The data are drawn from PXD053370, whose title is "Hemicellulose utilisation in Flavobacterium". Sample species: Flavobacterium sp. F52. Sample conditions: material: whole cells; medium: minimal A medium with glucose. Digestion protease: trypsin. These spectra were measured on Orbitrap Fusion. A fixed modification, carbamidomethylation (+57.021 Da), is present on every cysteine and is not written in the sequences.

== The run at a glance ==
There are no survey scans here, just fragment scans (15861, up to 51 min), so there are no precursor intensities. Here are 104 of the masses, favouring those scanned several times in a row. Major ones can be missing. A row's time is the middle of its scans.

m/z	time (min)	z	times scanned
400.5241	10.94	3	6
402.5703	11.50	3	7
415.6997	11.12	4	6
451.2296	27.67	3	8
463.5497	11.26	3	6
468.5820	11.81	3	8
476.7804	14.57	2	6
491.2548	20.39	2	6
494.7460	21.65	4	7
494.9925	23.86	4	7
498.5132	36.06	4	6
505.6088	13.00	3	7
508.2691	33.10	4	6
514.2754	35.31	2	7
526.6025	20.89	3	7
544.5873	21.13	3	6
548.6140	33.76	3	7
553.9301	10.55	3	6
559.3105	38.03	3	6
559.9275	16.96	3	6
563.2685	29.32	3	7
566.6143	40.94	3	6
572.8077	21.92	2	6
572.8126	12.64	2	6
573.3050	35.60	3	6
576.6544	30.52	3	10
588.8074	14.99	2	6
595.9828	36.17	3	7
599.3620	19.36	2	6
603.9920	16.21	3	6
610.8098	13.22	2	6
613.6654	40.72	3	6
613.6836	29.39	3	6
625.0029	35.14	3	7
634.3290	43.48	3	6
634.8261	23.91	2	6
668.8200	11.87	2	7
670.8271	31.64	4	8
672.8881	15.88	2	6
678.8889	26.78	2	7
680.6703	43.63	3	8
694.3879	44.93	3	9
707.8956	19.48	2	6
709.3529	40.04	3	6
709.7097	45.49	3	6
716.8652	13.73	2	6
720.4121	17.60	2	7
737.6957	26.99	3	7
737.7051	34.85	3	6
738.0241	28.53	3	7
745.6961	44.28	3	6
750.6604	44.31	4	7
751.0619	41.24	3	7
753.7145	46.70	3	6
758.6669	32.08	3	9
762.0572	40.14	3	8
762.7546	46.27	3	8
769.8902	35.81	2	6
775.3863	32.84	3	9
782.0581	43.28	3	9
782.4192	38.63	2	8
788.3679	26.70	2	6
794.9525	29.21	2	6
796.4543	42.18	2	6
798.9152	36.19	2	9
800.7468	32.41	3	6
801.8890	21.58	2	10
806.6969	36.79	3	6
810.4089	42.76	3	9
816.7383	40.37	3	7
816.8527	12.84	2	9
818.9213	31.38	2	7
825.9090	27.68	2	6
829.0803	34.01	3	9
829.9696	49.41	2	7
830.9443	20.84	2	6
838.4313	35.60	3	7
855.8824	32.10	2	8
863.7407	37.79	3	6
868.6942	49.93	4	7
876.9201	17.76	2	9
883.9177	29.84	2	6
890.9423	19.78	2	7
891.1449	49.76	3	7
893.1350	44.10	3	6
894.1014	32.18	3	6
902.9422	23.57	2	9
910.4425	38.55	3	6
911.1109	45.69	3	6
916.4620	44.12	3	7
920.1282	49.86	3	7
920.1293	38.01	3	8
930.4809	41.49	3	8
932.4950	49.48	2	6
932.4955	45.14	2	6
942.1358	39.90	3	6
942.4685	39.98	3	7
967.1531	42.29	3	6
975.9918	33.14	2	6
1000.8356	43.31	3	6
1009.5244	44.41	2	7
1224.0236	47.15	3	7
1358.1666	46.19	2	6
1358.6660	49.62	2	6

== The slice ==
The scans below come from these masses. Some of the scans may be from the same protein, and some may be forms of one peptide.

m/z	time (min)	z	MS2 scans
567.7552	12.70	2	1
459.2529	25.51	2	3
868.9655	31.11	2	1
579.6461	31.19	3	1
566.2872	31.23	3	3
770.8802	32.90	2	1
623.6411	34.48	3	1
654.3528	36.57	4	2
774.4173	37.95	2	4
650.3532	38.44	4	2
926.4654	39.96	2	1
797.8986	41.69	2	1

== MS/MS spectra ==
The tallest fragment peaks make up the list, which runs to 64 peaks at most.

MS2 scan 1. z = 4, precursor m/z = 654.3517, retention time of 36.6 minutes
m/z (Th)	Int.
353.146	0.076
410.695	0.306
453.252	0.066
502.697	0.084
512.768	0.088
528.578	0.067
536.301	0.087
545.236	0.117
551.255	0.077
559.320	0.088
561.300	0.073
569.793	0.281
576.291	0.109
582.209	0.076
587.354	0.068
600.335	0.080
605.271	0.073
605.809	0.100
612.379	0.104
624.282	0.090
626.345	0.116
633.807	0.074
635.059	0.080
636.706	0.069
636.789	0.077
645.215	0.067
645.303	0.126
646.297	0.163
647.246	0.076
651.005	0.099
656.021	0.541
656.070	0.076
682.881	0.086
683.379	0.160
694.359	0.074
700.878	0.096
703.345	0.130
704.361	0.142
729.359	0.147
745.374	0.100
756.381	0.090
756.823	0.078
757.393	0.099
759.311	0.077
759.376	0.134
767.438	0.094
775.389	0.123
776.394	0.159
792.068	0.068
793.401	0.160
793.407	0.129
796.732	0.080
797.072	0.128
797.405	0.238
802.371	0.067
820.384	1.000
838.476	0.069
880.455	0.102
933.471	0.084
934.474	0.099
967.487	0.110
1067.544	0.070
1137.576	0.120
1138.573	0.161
Peak assignments: [(820.38, "y7+"), (410.70, "y7++"), (933.47, "y8+ +L"), (1137.58, "y10+ +GF"), (796.73, "y22+++"), (682.88, "b13++"), (802.37, "y7-H2O+"), (545.24, "int. PGDM[Oxidation]K"), (797.07, "y22+++ isotope"), (797.41, "y22+++ 2nd isotope"), (934.47, "y8+ isotope"), (1138.57, "y10+ isotope")]
Plausible peptides:
1. IILTRPAVEAGENLGFLPGDM[Oxidation]KEK, probability 60%
From: PhoH-like protein (ybeZ, A0A1G5IWZ5, Flavobacterium anhuiense), if the peptide is right

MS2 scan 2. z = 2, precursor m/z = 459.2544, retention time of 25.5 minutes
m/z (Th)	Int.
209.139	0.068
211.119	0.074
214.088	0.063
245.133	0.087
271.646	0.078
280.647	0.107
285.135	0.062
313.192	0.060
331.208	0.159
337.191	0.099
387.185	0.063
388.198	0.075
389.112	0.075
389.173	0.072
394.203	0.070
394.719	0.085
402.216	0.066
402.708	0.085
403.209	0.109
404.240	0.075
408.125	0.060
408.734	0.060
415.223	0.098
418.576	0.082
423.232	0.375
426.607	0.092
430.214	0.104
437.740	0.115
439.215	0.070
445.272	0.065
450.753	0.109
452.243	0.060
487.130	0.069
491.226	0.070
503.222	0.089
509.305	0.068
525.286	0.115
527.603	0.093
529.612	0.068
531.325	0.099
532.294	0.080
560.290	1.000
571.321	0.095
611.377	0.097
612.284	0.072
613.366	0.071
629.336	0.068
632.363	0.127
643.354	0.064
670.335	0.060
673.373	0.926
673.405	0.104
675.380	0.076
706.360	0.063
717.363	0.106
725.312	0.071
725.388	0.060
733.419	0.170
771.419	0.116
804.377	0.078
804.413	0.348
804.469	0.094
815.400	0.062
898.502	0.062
Peak assignments: [(423.23, "y3+ +FTR"), (560.29, "y4+ +H"), (280.65, "y4++"), (673.37, "y5+ +L"), (337.19, "y5++"), (804.41, "y6+ +M"), (402.71, "y6++"), (245.13, "b2+ +LM"), (271.65, "y4-H2O++")]
Plausible peptides:
1. LMLHFTR, probability 90%
From: PhoH-like protein (ybeZ, A0A1G5IWZ5, Flavobacterium anhuiense)

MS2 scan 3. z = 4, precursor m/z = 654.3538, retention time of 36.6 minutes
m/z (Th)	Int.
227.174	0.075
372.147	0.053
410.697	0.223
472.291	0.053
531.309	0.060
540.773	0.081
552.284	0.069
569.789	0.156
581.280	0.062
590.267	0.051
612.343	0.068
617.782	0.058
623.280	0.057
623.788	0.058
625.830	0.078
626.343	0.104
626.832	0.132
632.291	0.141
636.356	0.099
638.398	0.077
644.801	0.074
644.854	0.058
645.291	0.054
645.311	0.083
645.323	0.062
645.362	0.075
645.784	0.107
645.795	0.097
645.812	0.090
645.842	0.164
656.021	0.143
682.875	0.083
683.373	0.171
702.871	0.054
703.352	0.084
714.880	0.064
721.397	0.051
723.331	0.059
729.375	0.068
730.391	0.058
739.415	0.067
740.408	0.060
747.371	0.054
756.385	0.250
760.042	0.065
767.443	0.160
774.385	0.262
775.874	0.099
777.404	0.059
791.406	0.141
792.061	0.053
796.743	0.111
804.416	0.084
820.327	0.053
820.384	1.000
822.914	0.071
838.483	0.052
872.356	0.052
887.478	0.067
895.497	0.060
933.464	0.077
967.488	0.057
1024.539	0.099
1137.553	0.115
Peak assignments: [(723.33, "y6+"), (820.38, "y7+ +P"), (410.70, "y7++"), (933.46, "y8+ +L"), (540.77, "y9++ +F"), (1137.55, "y10+ +G"), (625.83, "y11++ +L"), (747.37, "y13++ +EN"), (775.87, "y14++ +G"), (796.74, "y22+++"), (227.17, "b2+ +II"), (682.88, "b13++"), (739.42, "b14++ +L"), (756.39, "y7-CH4SO+"), (372.15, "int. AGEN")]
Plausible peptides:
1. IILTRPAVEAGENLGFLPGDM[Oxidation]KEK, probability 90%
From: PhoH-like protein (ybeZ, A0A1G5IWZ5, Flavobacterium anhuiense)

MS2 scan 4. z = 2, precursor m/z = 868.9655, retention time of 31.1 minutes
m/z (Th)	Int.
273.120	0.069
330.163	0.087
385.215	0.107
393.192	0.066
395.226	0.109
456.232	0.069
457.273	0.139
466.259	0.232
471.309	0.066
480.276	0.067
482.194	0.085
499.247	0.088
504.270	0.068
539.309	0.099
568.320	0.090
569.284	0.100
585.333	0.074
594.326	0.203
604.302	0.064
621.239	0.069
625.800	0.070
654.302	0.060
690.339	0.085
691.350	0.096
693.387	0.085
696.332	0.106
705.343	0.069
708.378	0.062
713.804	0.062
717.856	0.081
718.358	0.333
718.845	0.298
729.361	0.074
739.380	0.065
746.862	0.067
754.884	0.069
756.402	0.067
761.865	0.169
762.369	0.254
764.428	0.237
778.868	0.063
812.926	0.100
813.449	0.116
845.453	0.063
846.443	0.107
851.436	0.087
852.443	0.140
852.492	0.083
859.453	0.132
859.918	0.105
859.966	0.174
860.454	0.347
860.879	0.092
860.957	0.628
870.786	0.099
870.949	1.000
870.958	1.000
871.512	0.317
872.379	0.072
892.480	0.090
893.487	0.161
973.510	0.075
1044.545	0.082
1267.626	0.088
Peak assignments: [(395.23, "y3+ +TFK"), (466.26, "y4+ +A"), (594.33, "y5+ +Q"), (693.39, "y6+ +V"), (764.43, "y7+ +A"), (892.48, "y8+ +Q"), (1267.63, "y11+ +NNF"), (845.45, "b7+"), (973.51, "b8+ +Q"), (1044.55, "b9+ +A"), (625.80, "y11-NH3++"), (739.38, "y13-H2O++"), (859.97, "prec-H2O++"), (860.45, "prec-NH3++"), (860.96, "prec-NH3++ isotope")]
Plausible peptides:
1. LKDINNFQAVQATFK, probability 99%
From: Uncharacterized protein (SAMN02927916_4207, A0ABY0M2K4, Flavobacterium anhuiense)

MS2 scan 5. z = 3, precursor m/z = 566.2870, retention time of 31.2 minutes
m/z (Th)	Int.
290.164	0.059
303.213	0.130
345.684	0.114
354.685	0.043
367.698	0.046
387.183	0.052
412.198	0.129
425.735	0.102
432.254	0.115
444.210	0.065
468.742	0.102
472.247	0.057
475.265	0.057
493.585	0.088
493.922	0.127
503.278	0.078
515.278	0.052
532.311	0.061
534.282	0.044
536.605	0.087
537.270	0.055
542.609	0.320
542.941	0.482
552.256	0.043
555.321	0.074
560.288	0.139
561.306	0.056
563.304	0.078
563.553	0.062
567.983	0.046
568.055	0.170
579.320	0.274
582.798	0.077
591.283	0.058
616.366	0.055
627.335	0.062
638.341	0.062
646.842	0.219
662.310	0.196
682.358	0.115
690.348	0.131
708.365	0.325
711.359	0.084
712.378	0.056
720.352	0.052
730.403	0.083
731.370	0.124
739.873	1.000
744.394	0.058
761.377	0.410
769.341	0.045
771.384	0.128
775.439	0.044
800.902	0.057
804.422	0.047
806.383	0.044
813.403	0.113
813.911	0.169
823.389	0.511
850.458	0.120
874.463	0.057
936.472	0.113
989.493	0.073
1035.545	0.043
Peak assignments: [(303.21, "y2+ +KR"), (432.25, "y3+ +E"), (579.32, "y4+ +F"), (290.16, "y4++"), (708.37, "y5+ +E"), (354.69, "y5++"), (823.39, "y6+ +D"), (412.20, "y6++"), (936.47, "y7+ +L"), (468.74, "y7++"), (1035.55, "y8+ +V"), (582.80, "y9++ +E"), (646.84, "y10++ +K"), (711.36, "y11++ +E"), (739.87, "y12++ +G"), (493.59, "y12+++"), (813.40, "y13++ +F"), (542.61, "y13+++"), (662.31, "b6+"), (761.38, "b7+ +V"), (874.46, "b8+ +L"), (989.49, "b9+ +D"), (561.31, "y4-H2O+"), (690.35, "y5-H2O+"), (345.68, "y5-H2O++"), (560.29, "prec-H2O+++"), (387.18, "int. EKE"), (493.92, "y12+++ isotope"), (542.94, "y13+++ isotope"), (813.91, "y13++ isotope")]
Plausible peptides:
1. AFGEKEVLDEFEKR, probability 99%
From: PhoH-like protein (ybeZ, A0A1G5IWZ5, Flavobacterium anhuiense)

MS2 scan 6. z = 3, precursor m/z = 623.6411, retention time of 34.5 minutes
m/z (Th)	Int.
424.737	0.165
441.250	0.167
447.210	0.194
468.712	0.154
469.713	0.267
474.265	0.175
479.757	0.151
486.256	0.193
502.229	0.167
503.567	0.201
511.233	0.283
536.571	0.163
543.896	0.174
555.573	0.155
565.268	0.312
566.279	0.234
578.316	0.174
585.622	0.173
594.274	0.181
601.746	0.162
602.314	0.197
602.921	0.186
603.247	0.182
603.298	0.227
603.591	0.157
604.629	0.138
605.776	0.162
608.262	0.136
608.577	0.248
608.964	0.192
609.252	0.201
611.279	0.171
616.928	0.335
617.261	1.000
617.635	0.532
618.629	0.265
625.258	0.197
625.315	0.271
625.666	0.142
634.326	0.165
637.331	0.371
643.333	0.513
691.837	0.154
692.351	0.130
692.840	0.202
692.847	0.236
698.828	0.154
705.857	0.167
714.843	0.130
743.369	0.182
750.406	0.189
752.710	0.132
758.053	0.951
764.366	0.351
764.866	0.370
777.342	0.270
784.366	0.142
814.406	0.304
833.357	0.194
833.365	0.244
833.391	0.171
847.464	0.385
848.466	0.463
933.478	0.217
Peak assignments: [(474.27, "y4+"), (637.33, "y5+ +Y"), (750.41, "y6+ +L"), (847.46, "y7+ +P"), (691.84, "y11++"), (486.26, "b4+"), (447.21, "b7++ +PYM[Oxidation]"), (511.23, "b8++ +Q"), (479.76, "y8-NH3++"), (566.28, "b5-NH3+"), (502.23, "b8-H2O++"), (617.64, "prec-NH3+++"), (848.47, "y7+ isotope")]
Plausible peptides:
1. EKLDPYM[Oxidation]QPLYDALR isolated at M+1, probability 50%
2. EKLDPYM[Oxidation]Q[Deamidated]PLYDALR, probability 5%
From: PhoH-like protein (ybeZ, A0A1G5IWZ5, Flavobacterium anhuiense), if the peptide is right

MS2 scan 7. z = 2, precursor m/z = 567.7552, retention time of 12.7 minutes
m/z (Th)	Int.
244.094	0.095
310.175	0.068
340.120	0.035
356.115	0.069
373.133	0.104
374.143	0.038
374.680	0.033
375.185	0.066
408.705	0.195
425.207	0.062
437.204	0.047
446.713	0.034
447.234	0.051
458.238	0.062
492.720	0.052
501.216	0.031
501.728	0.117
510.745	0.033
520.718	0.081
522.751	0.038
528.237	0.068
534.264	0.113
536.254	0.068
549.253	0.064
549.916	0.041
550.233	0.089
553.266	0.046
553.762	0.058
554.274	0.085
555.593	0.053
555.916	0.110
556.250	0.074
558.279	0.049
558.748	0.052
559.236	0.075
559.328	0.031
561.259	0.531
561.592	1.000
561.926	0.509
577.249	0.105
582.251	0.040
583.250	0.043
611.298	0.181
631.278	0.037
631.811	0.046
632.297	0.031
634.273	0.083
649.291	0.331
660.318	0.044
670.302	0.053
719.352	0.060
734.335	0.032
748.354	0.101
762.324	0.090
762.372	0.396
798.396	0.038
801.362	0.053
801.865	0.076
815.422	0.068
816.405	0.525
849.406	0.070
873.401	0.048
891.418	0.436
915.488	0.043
Peak assignments: [(310.18, "y2+ +YK"), (447.23, "y3+ +H"), (534.26, "y4+ +S"), (649.29, "y5+ +D"), (762.37, "y6+ +I"), (891.42, "y7+ +E"), (244.09, "b2+ +DQ"), (373.13, "b3+ +E"), (631.28, "y5-H2O+"), (873.40, "y7-H2O+"), (437.20, "y7-H2O++"), (501.73, "y8-NH3++"), (558.75, "prec-H2O++"), (559.24, "prec-NH3++")]
Plausible peptides:
1. DQEIDSHYK, probability 99%

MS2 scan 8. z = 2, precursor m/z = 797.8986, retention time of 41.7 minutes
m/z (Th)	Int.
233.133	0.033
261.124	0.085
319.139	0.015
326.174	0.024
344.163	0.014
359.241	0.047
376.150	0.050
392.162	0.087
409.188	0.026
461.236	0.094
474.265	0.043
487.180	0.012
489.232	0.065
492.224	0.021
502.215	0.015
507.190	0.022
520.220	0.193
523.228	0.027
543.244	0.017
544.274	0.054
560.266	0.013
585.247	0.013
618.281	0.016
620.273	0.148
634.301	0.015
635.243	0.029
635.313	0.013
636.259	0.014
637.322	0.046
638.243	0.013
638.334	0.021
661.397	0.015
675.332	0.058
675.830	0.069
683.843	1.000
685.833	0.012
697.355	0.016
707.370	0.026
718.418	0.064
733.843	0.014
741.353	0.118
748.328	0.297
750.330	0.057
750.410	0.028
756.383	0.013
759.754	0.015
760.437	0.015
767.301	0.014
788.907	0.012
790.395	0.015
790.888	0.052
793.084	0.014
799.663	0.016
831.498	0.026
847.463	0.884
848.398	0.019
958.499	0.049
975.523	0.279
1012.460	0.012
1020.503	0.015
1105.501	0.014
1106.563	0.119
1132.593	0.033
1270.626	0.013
Peak assignments: [(359.24, "y3+ +ALR"), (474.27, "y4+ +D"), (637.32, "y5+ +Y"), (750.41, "y6+ +L"), (847.46, "y7+ +P"), (975.52, "y8+ +Q"), (1106.56, "y9+ +M"), (635.31, "y10++ +Y"), (683.84, "y11++ +P"), (741.35, "y12++ +D"), (326.17, "b3+ +LDP"), (489.23, "b4+ +Y"), (620.27, "b5+ +M"), (748.33, "b6+ +Q"), (958.50, "y8-NH3+"), (675.33, "y11-NH3++"), (461.24, "a4+"), (261.12, "int. PY"), (376.15, "int. DPY"), (392.16, "int. PYM"), (507.19, "int. DPYM"), (520.22, "int. PYMQ"), (560.27, "int. PLYDA"), (675.83, "y11-NH3++ isotope")]
Plausible peptides:
1. LDPYMQPLYDALR, probability 99%
From: PhoH-like protein (ybeZ, A0A1G5IWZ5, Flavobacterium anhuiense)

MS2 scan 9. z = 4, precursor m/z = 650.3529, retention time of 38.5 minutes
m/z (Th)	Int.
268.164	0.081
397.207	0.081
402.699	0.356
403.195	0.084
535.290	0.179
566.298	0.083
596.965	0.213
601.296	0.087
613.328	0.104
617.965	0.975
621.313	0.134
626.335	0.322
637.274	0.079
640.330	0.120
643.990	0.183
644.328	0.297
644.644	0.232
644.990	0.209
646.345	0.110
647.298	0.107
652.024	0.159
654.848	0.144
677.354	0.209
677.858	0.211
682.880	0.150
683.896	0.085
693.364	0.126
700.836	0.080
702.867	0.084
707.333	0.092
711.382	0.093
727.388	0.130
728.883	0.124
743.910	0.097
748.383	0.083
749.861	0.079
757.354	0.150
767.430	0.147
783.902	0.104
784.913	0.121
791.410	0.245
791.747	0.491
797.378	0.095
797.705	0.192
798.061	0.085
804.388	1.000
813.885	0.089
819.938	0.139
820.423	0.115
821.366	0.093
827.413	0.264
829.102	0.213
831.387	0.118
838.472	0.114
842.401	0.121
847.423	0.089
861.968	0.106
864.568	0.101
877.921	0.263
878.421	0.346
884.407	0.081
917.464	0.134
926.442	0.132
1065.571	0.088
Relative to scan 3, the neutral mass is about 16.00 Da lighter. Shared peaks include that scan's b13++. Moved by the same mass, divided by the ion's charge: that scan's y6+ to 707.33, y7+ to 804.39, y7++ to 402.70, y8+ to 917.46, y22+++ to 791.41.
Peak assignments: [(535.29, "y4+"), (707.33, "y6+ +GD"), (804.39, "y7+ +P"), (402.70, "y7++"), (917.46, "y8+ +L"), (791.41, "y22+++"), (829.10, "y23+++ +I"), (864.57, "b8+"), (682.88, "b13++"), (268.16, "int. PAV"), (397.21, "int. PAVE"), (791.75, "y22+++ isotope")]
Plausible peptides:
1. IILTRPAVEAGENLGFLPGDMKEK, probability 90%
From: PhoH-like protein (ybeZ, A0A1G5IWZ5, Flavobacterium anhuiense)

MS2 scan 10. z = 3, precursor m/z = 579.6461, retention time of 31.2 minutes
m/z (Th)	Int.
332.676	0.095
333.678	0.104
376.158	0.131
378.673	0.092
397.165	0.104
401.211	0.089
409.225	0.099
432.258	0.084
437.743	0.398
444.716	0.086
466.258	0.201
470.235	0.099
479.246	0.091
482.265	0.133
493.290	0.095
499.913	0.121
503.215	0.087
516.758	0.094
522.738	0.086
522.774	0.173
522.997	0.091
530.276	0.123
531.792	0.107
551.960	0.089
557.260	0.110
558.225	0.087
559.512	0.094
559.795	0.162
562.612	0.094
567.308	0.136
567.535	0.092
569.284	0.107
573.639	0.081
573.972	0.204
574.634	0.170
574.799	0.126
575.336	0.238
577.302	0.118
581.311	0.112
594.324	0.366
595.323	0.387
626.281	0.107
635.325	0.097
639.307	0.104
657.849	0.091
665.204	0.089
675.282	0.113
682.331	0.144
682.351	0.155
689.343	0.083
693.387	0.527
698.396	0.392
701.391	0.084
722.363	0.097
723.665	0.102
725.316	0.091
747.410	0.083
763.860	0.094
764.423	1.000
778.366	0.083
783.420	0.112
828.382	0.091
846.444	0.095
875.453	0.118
The same neutral mass as scan 4, in a different charge state and at about the same time. The peaks in common include scan 4's y4+, y5+, y6+ and y7+.
Peak assignments: [(466.26, "y4+"), (594.32, "y5+ +Q"), (693.39, "y6+ +V"), (764.42, "y7+ +A"), (577.30, "y10++ +NFQ"), (522.77, "b9++"), (747.41, "y7-NH3+"), (875.45, "y8-NH3+"), (437.74, "y8-H2O++"), (682.35, "y12-NH3++"), (567.31, "b5-NH3+"), (573.64, "prec-H2O+++"), (573.97, "prec-NH3+++"), (376.16, "int. NNF")]
Plausible peptides:
1. LKDINNFQAVQATFK, probability 90%
From: Uncharacterized protein (SAMN02927916_4207, A0ABY0M2K4, Flavobacterium anhuiense)

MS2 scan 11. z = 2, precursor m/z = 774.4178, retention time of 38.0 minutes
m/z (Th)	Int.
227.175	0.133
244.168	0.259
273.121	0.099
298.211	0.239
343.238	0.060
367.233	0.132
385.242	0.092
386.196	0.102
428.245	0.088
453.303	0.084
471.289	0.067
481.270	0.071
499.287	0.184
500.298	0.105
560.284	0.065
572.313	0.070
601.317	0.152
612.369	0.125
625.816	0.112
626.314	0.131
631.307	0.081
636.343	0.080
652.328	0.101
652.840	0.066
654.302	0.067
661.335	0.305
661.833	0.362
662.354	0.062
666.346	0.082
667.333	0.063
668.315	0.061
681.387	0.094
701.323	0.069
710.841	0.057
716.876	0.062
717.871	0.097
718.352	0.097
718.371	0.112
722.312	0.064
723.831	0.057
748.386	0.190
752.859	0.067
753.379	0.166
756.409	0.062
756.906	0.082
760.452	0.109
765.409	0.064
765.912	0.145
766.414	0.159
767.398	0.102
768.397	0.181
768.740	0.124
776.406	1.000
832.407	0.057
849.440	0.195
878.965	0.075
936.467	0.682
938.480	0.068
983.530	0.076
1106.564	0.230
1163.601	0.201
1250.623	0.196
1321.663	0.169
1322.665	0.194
Peak assignments: [(244.17, "y2+ +PK"), (601.32, "y5+ +DEL"), (748.39, "y6+ +F"), (849.44, "y7+ +T"), (936.47, "y8+ +S"), (1106.56, "y10+ +GI"), (1163.60, "y11+ +G"), (1250.62, "y12+ +S"), (625.82, "y12++"), (1321.66, "y13+ +A"), (661.34, "y13++"), (717.87, "y14++ +I"), (227.18, "b2+ +LI"), (298.21, "b3+ +A"), (385.24, "b4+ +S"), (499.29, "b6+ +GG"), (612.37, "b7+ +I"), (832.41, "y7-NH3+"), (652.33, "y13-H2O++"), (367.23, "b4-H2O+"), (481.27, "b6-H2O+"), (681.39, "b8-H2O+"), (471.29, "a6+"), (765.41, "prec-H2O++"), (765.91, "prec-NH3++"), (273.12, "int. ASGG"), (626.31, "y12++ isotope"), (661.83, "y13++ isotope"), (718.37, "y14++ isotope"), (766.41, "prec-NH3++ isotope"), (1322.67, "y13+ isotope")]
Plausible peptides:
1. LIASGGISTFDELPK, probability 99%
From: 1-(5-phosphoribosyl)-5-[(5-phosphoribosylamino)methylideneamino] imidazole-4-carboxamide isomerase (hisA, A0AAC9D2P2, Flavobacterium anhuiense)

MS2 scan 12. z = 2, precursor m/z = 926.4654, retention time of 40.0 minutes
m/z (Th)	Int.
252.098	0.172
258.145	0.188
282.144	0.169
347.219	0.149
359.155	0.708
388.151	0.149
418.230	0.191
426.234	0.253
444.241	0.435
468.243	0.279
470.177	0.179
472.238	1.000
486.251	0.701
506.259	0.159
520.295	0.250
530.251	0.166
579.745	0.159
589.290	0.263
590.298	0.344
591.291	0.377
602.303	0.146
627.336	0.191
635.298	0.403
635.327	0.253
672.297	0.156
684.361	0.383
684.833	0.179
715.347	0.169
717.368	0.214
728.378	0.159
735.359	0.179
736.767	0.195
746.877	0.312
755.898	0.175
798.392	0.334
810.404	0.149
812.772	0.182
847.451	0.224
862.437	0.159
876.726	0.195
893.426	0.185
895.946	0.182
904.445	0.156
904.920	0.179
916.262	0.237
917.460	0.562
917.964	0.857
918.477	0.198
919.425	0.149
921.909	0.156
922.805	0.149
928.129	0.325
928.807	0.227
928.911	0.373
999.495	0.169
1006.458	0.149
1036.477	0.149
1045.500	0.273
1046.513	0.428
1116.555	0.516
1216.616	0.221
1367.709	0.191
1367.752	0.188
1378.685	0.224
Peak assignments: [(847.45, "y7+"), (635.33, "y10++ +YMQ"), (258.15, "b2+ +EK"), (486.25, "b4+ +LD"), (1378.69, "b11+"), (468.24, "b4-H2O+"), (917.46, "prec-H2O++"), (917.96, "prec-NH3++")]
Plausible peptides:
1. EKLDPYMQPLYDALR, probability 90%
From: PhoH-like protein (ybeZ, A0A1G5IWZ5, Flavobacterium anhuiense)

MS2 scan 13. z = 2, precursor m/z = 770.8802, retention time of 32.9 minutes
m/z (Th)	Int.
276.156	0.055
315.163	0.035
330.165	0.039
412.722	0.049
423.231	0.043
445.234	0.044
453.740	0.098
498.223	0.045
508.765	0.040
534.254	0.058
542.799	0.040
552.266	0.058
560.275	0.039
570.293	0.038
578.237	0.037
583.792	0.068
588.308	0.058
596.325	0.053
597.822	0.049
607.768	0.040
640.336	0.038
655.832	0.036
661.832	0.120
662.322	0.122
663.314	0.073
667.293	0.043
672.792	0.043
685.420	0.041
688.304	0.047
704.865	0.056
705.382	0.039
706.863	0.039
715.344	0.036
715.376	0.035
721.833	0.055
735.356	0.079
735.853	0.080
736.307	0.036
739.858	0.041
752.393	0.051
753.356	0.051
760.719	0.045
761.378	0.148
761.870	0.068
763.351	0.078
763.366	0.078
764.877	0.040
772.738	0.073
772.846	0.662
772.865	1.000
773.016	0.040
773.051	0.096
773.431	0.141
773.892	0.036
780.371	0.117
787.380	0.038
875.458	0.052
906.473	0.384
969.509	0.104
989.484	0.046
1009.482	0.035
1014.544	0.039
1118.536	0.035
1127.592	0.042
Relative to scan 5, this peptide measures about 156.09 Da lighter. Recurring here: scan 5's b6+, b7+ and b9+. Moved by the same mass: scan 5's y3+ to 276.16 (y2+ here), y4+ to 423.23 (y3+ here), y5+ to 552.27 (y4+ here), y6+ to 667.29 (y5+ here), y7+ to 780.37 (y6+ here).
Peak assignments: [(276.16, "y2+ +EK"), (423.23, "y3+ +F"), (552.27, "y4+ +E"), (667.29, "y5+ +D"), (780.37, "y6+ +L"), (661.83, "y11++"), (735.36, "y12++ +F"), (662.32, "b6+"), (761.38, "b7+ +V"), (989.48, "b9+ +LD"), (1118.54, "b10+ +E"), (534.25, "y4-H2O+"), (763.35, "y6-NH3+"), (560.28, "y9-NH3++"), (761.87, "prec-H2O++"), (735.85, "y12++ isotope")]
Plausible peptides:
1. AFGEKEVLDEFEK, probability 99%
From: PhoH-like protein (ybeZ, A0A1G5IWZ5, Flavobacterium anhuiense)

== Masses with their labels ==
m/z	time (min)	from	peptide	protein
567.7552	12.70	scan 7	DQEIDSHYK	-
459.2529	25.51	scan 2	LMLHFTR	ybeZ
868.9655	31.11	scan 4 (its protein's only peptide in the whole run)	LKDINNFQAVQATFK	Uncharacterized protein (A0ABY0M2K4) (rests on one peptide)
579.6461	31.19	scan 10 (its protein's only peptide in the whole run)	LKDINNFQAVQATFK	Uncharacterized protein (A0ABY0M2K4) (rests on one peptide)
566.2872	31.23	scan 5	AFGEKEVLDEFEKR	ybeZ
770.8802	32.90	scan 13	AFGEKEVLDEFEK	ybeZ
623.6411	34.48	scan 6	EKLDPYM[Oxidation]QPLYDALR isolated at M+1 (only a guess)	ybeZ, if the peptide is right
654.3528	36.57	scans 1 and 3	IILTRPAVEAGENLGFLPGDM[Oxidation]KEK	ybeZ
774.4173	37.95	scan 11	LIASGGISTFDELPK	hisA
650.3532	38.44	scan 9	IILTRPAVEAGENLGFLPGDMKEK	ybeZ
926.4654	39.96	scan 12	EKLDPYMQPLYDALR	ybeZ
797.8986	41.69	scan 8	LDPYMQPLYDALR	ybeZ

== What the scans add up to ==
- Scans 2, 3, 5, 8, 9, 12 and 13: 6 peptides of PhoH-like protein (ybeZ, A0A1G5IWZ5, Flavobacterium anhuiense). These scans cover residues 45-58, 62-68 and 157-193 of its 316 residues. Scans 1 and 6 may belong here too.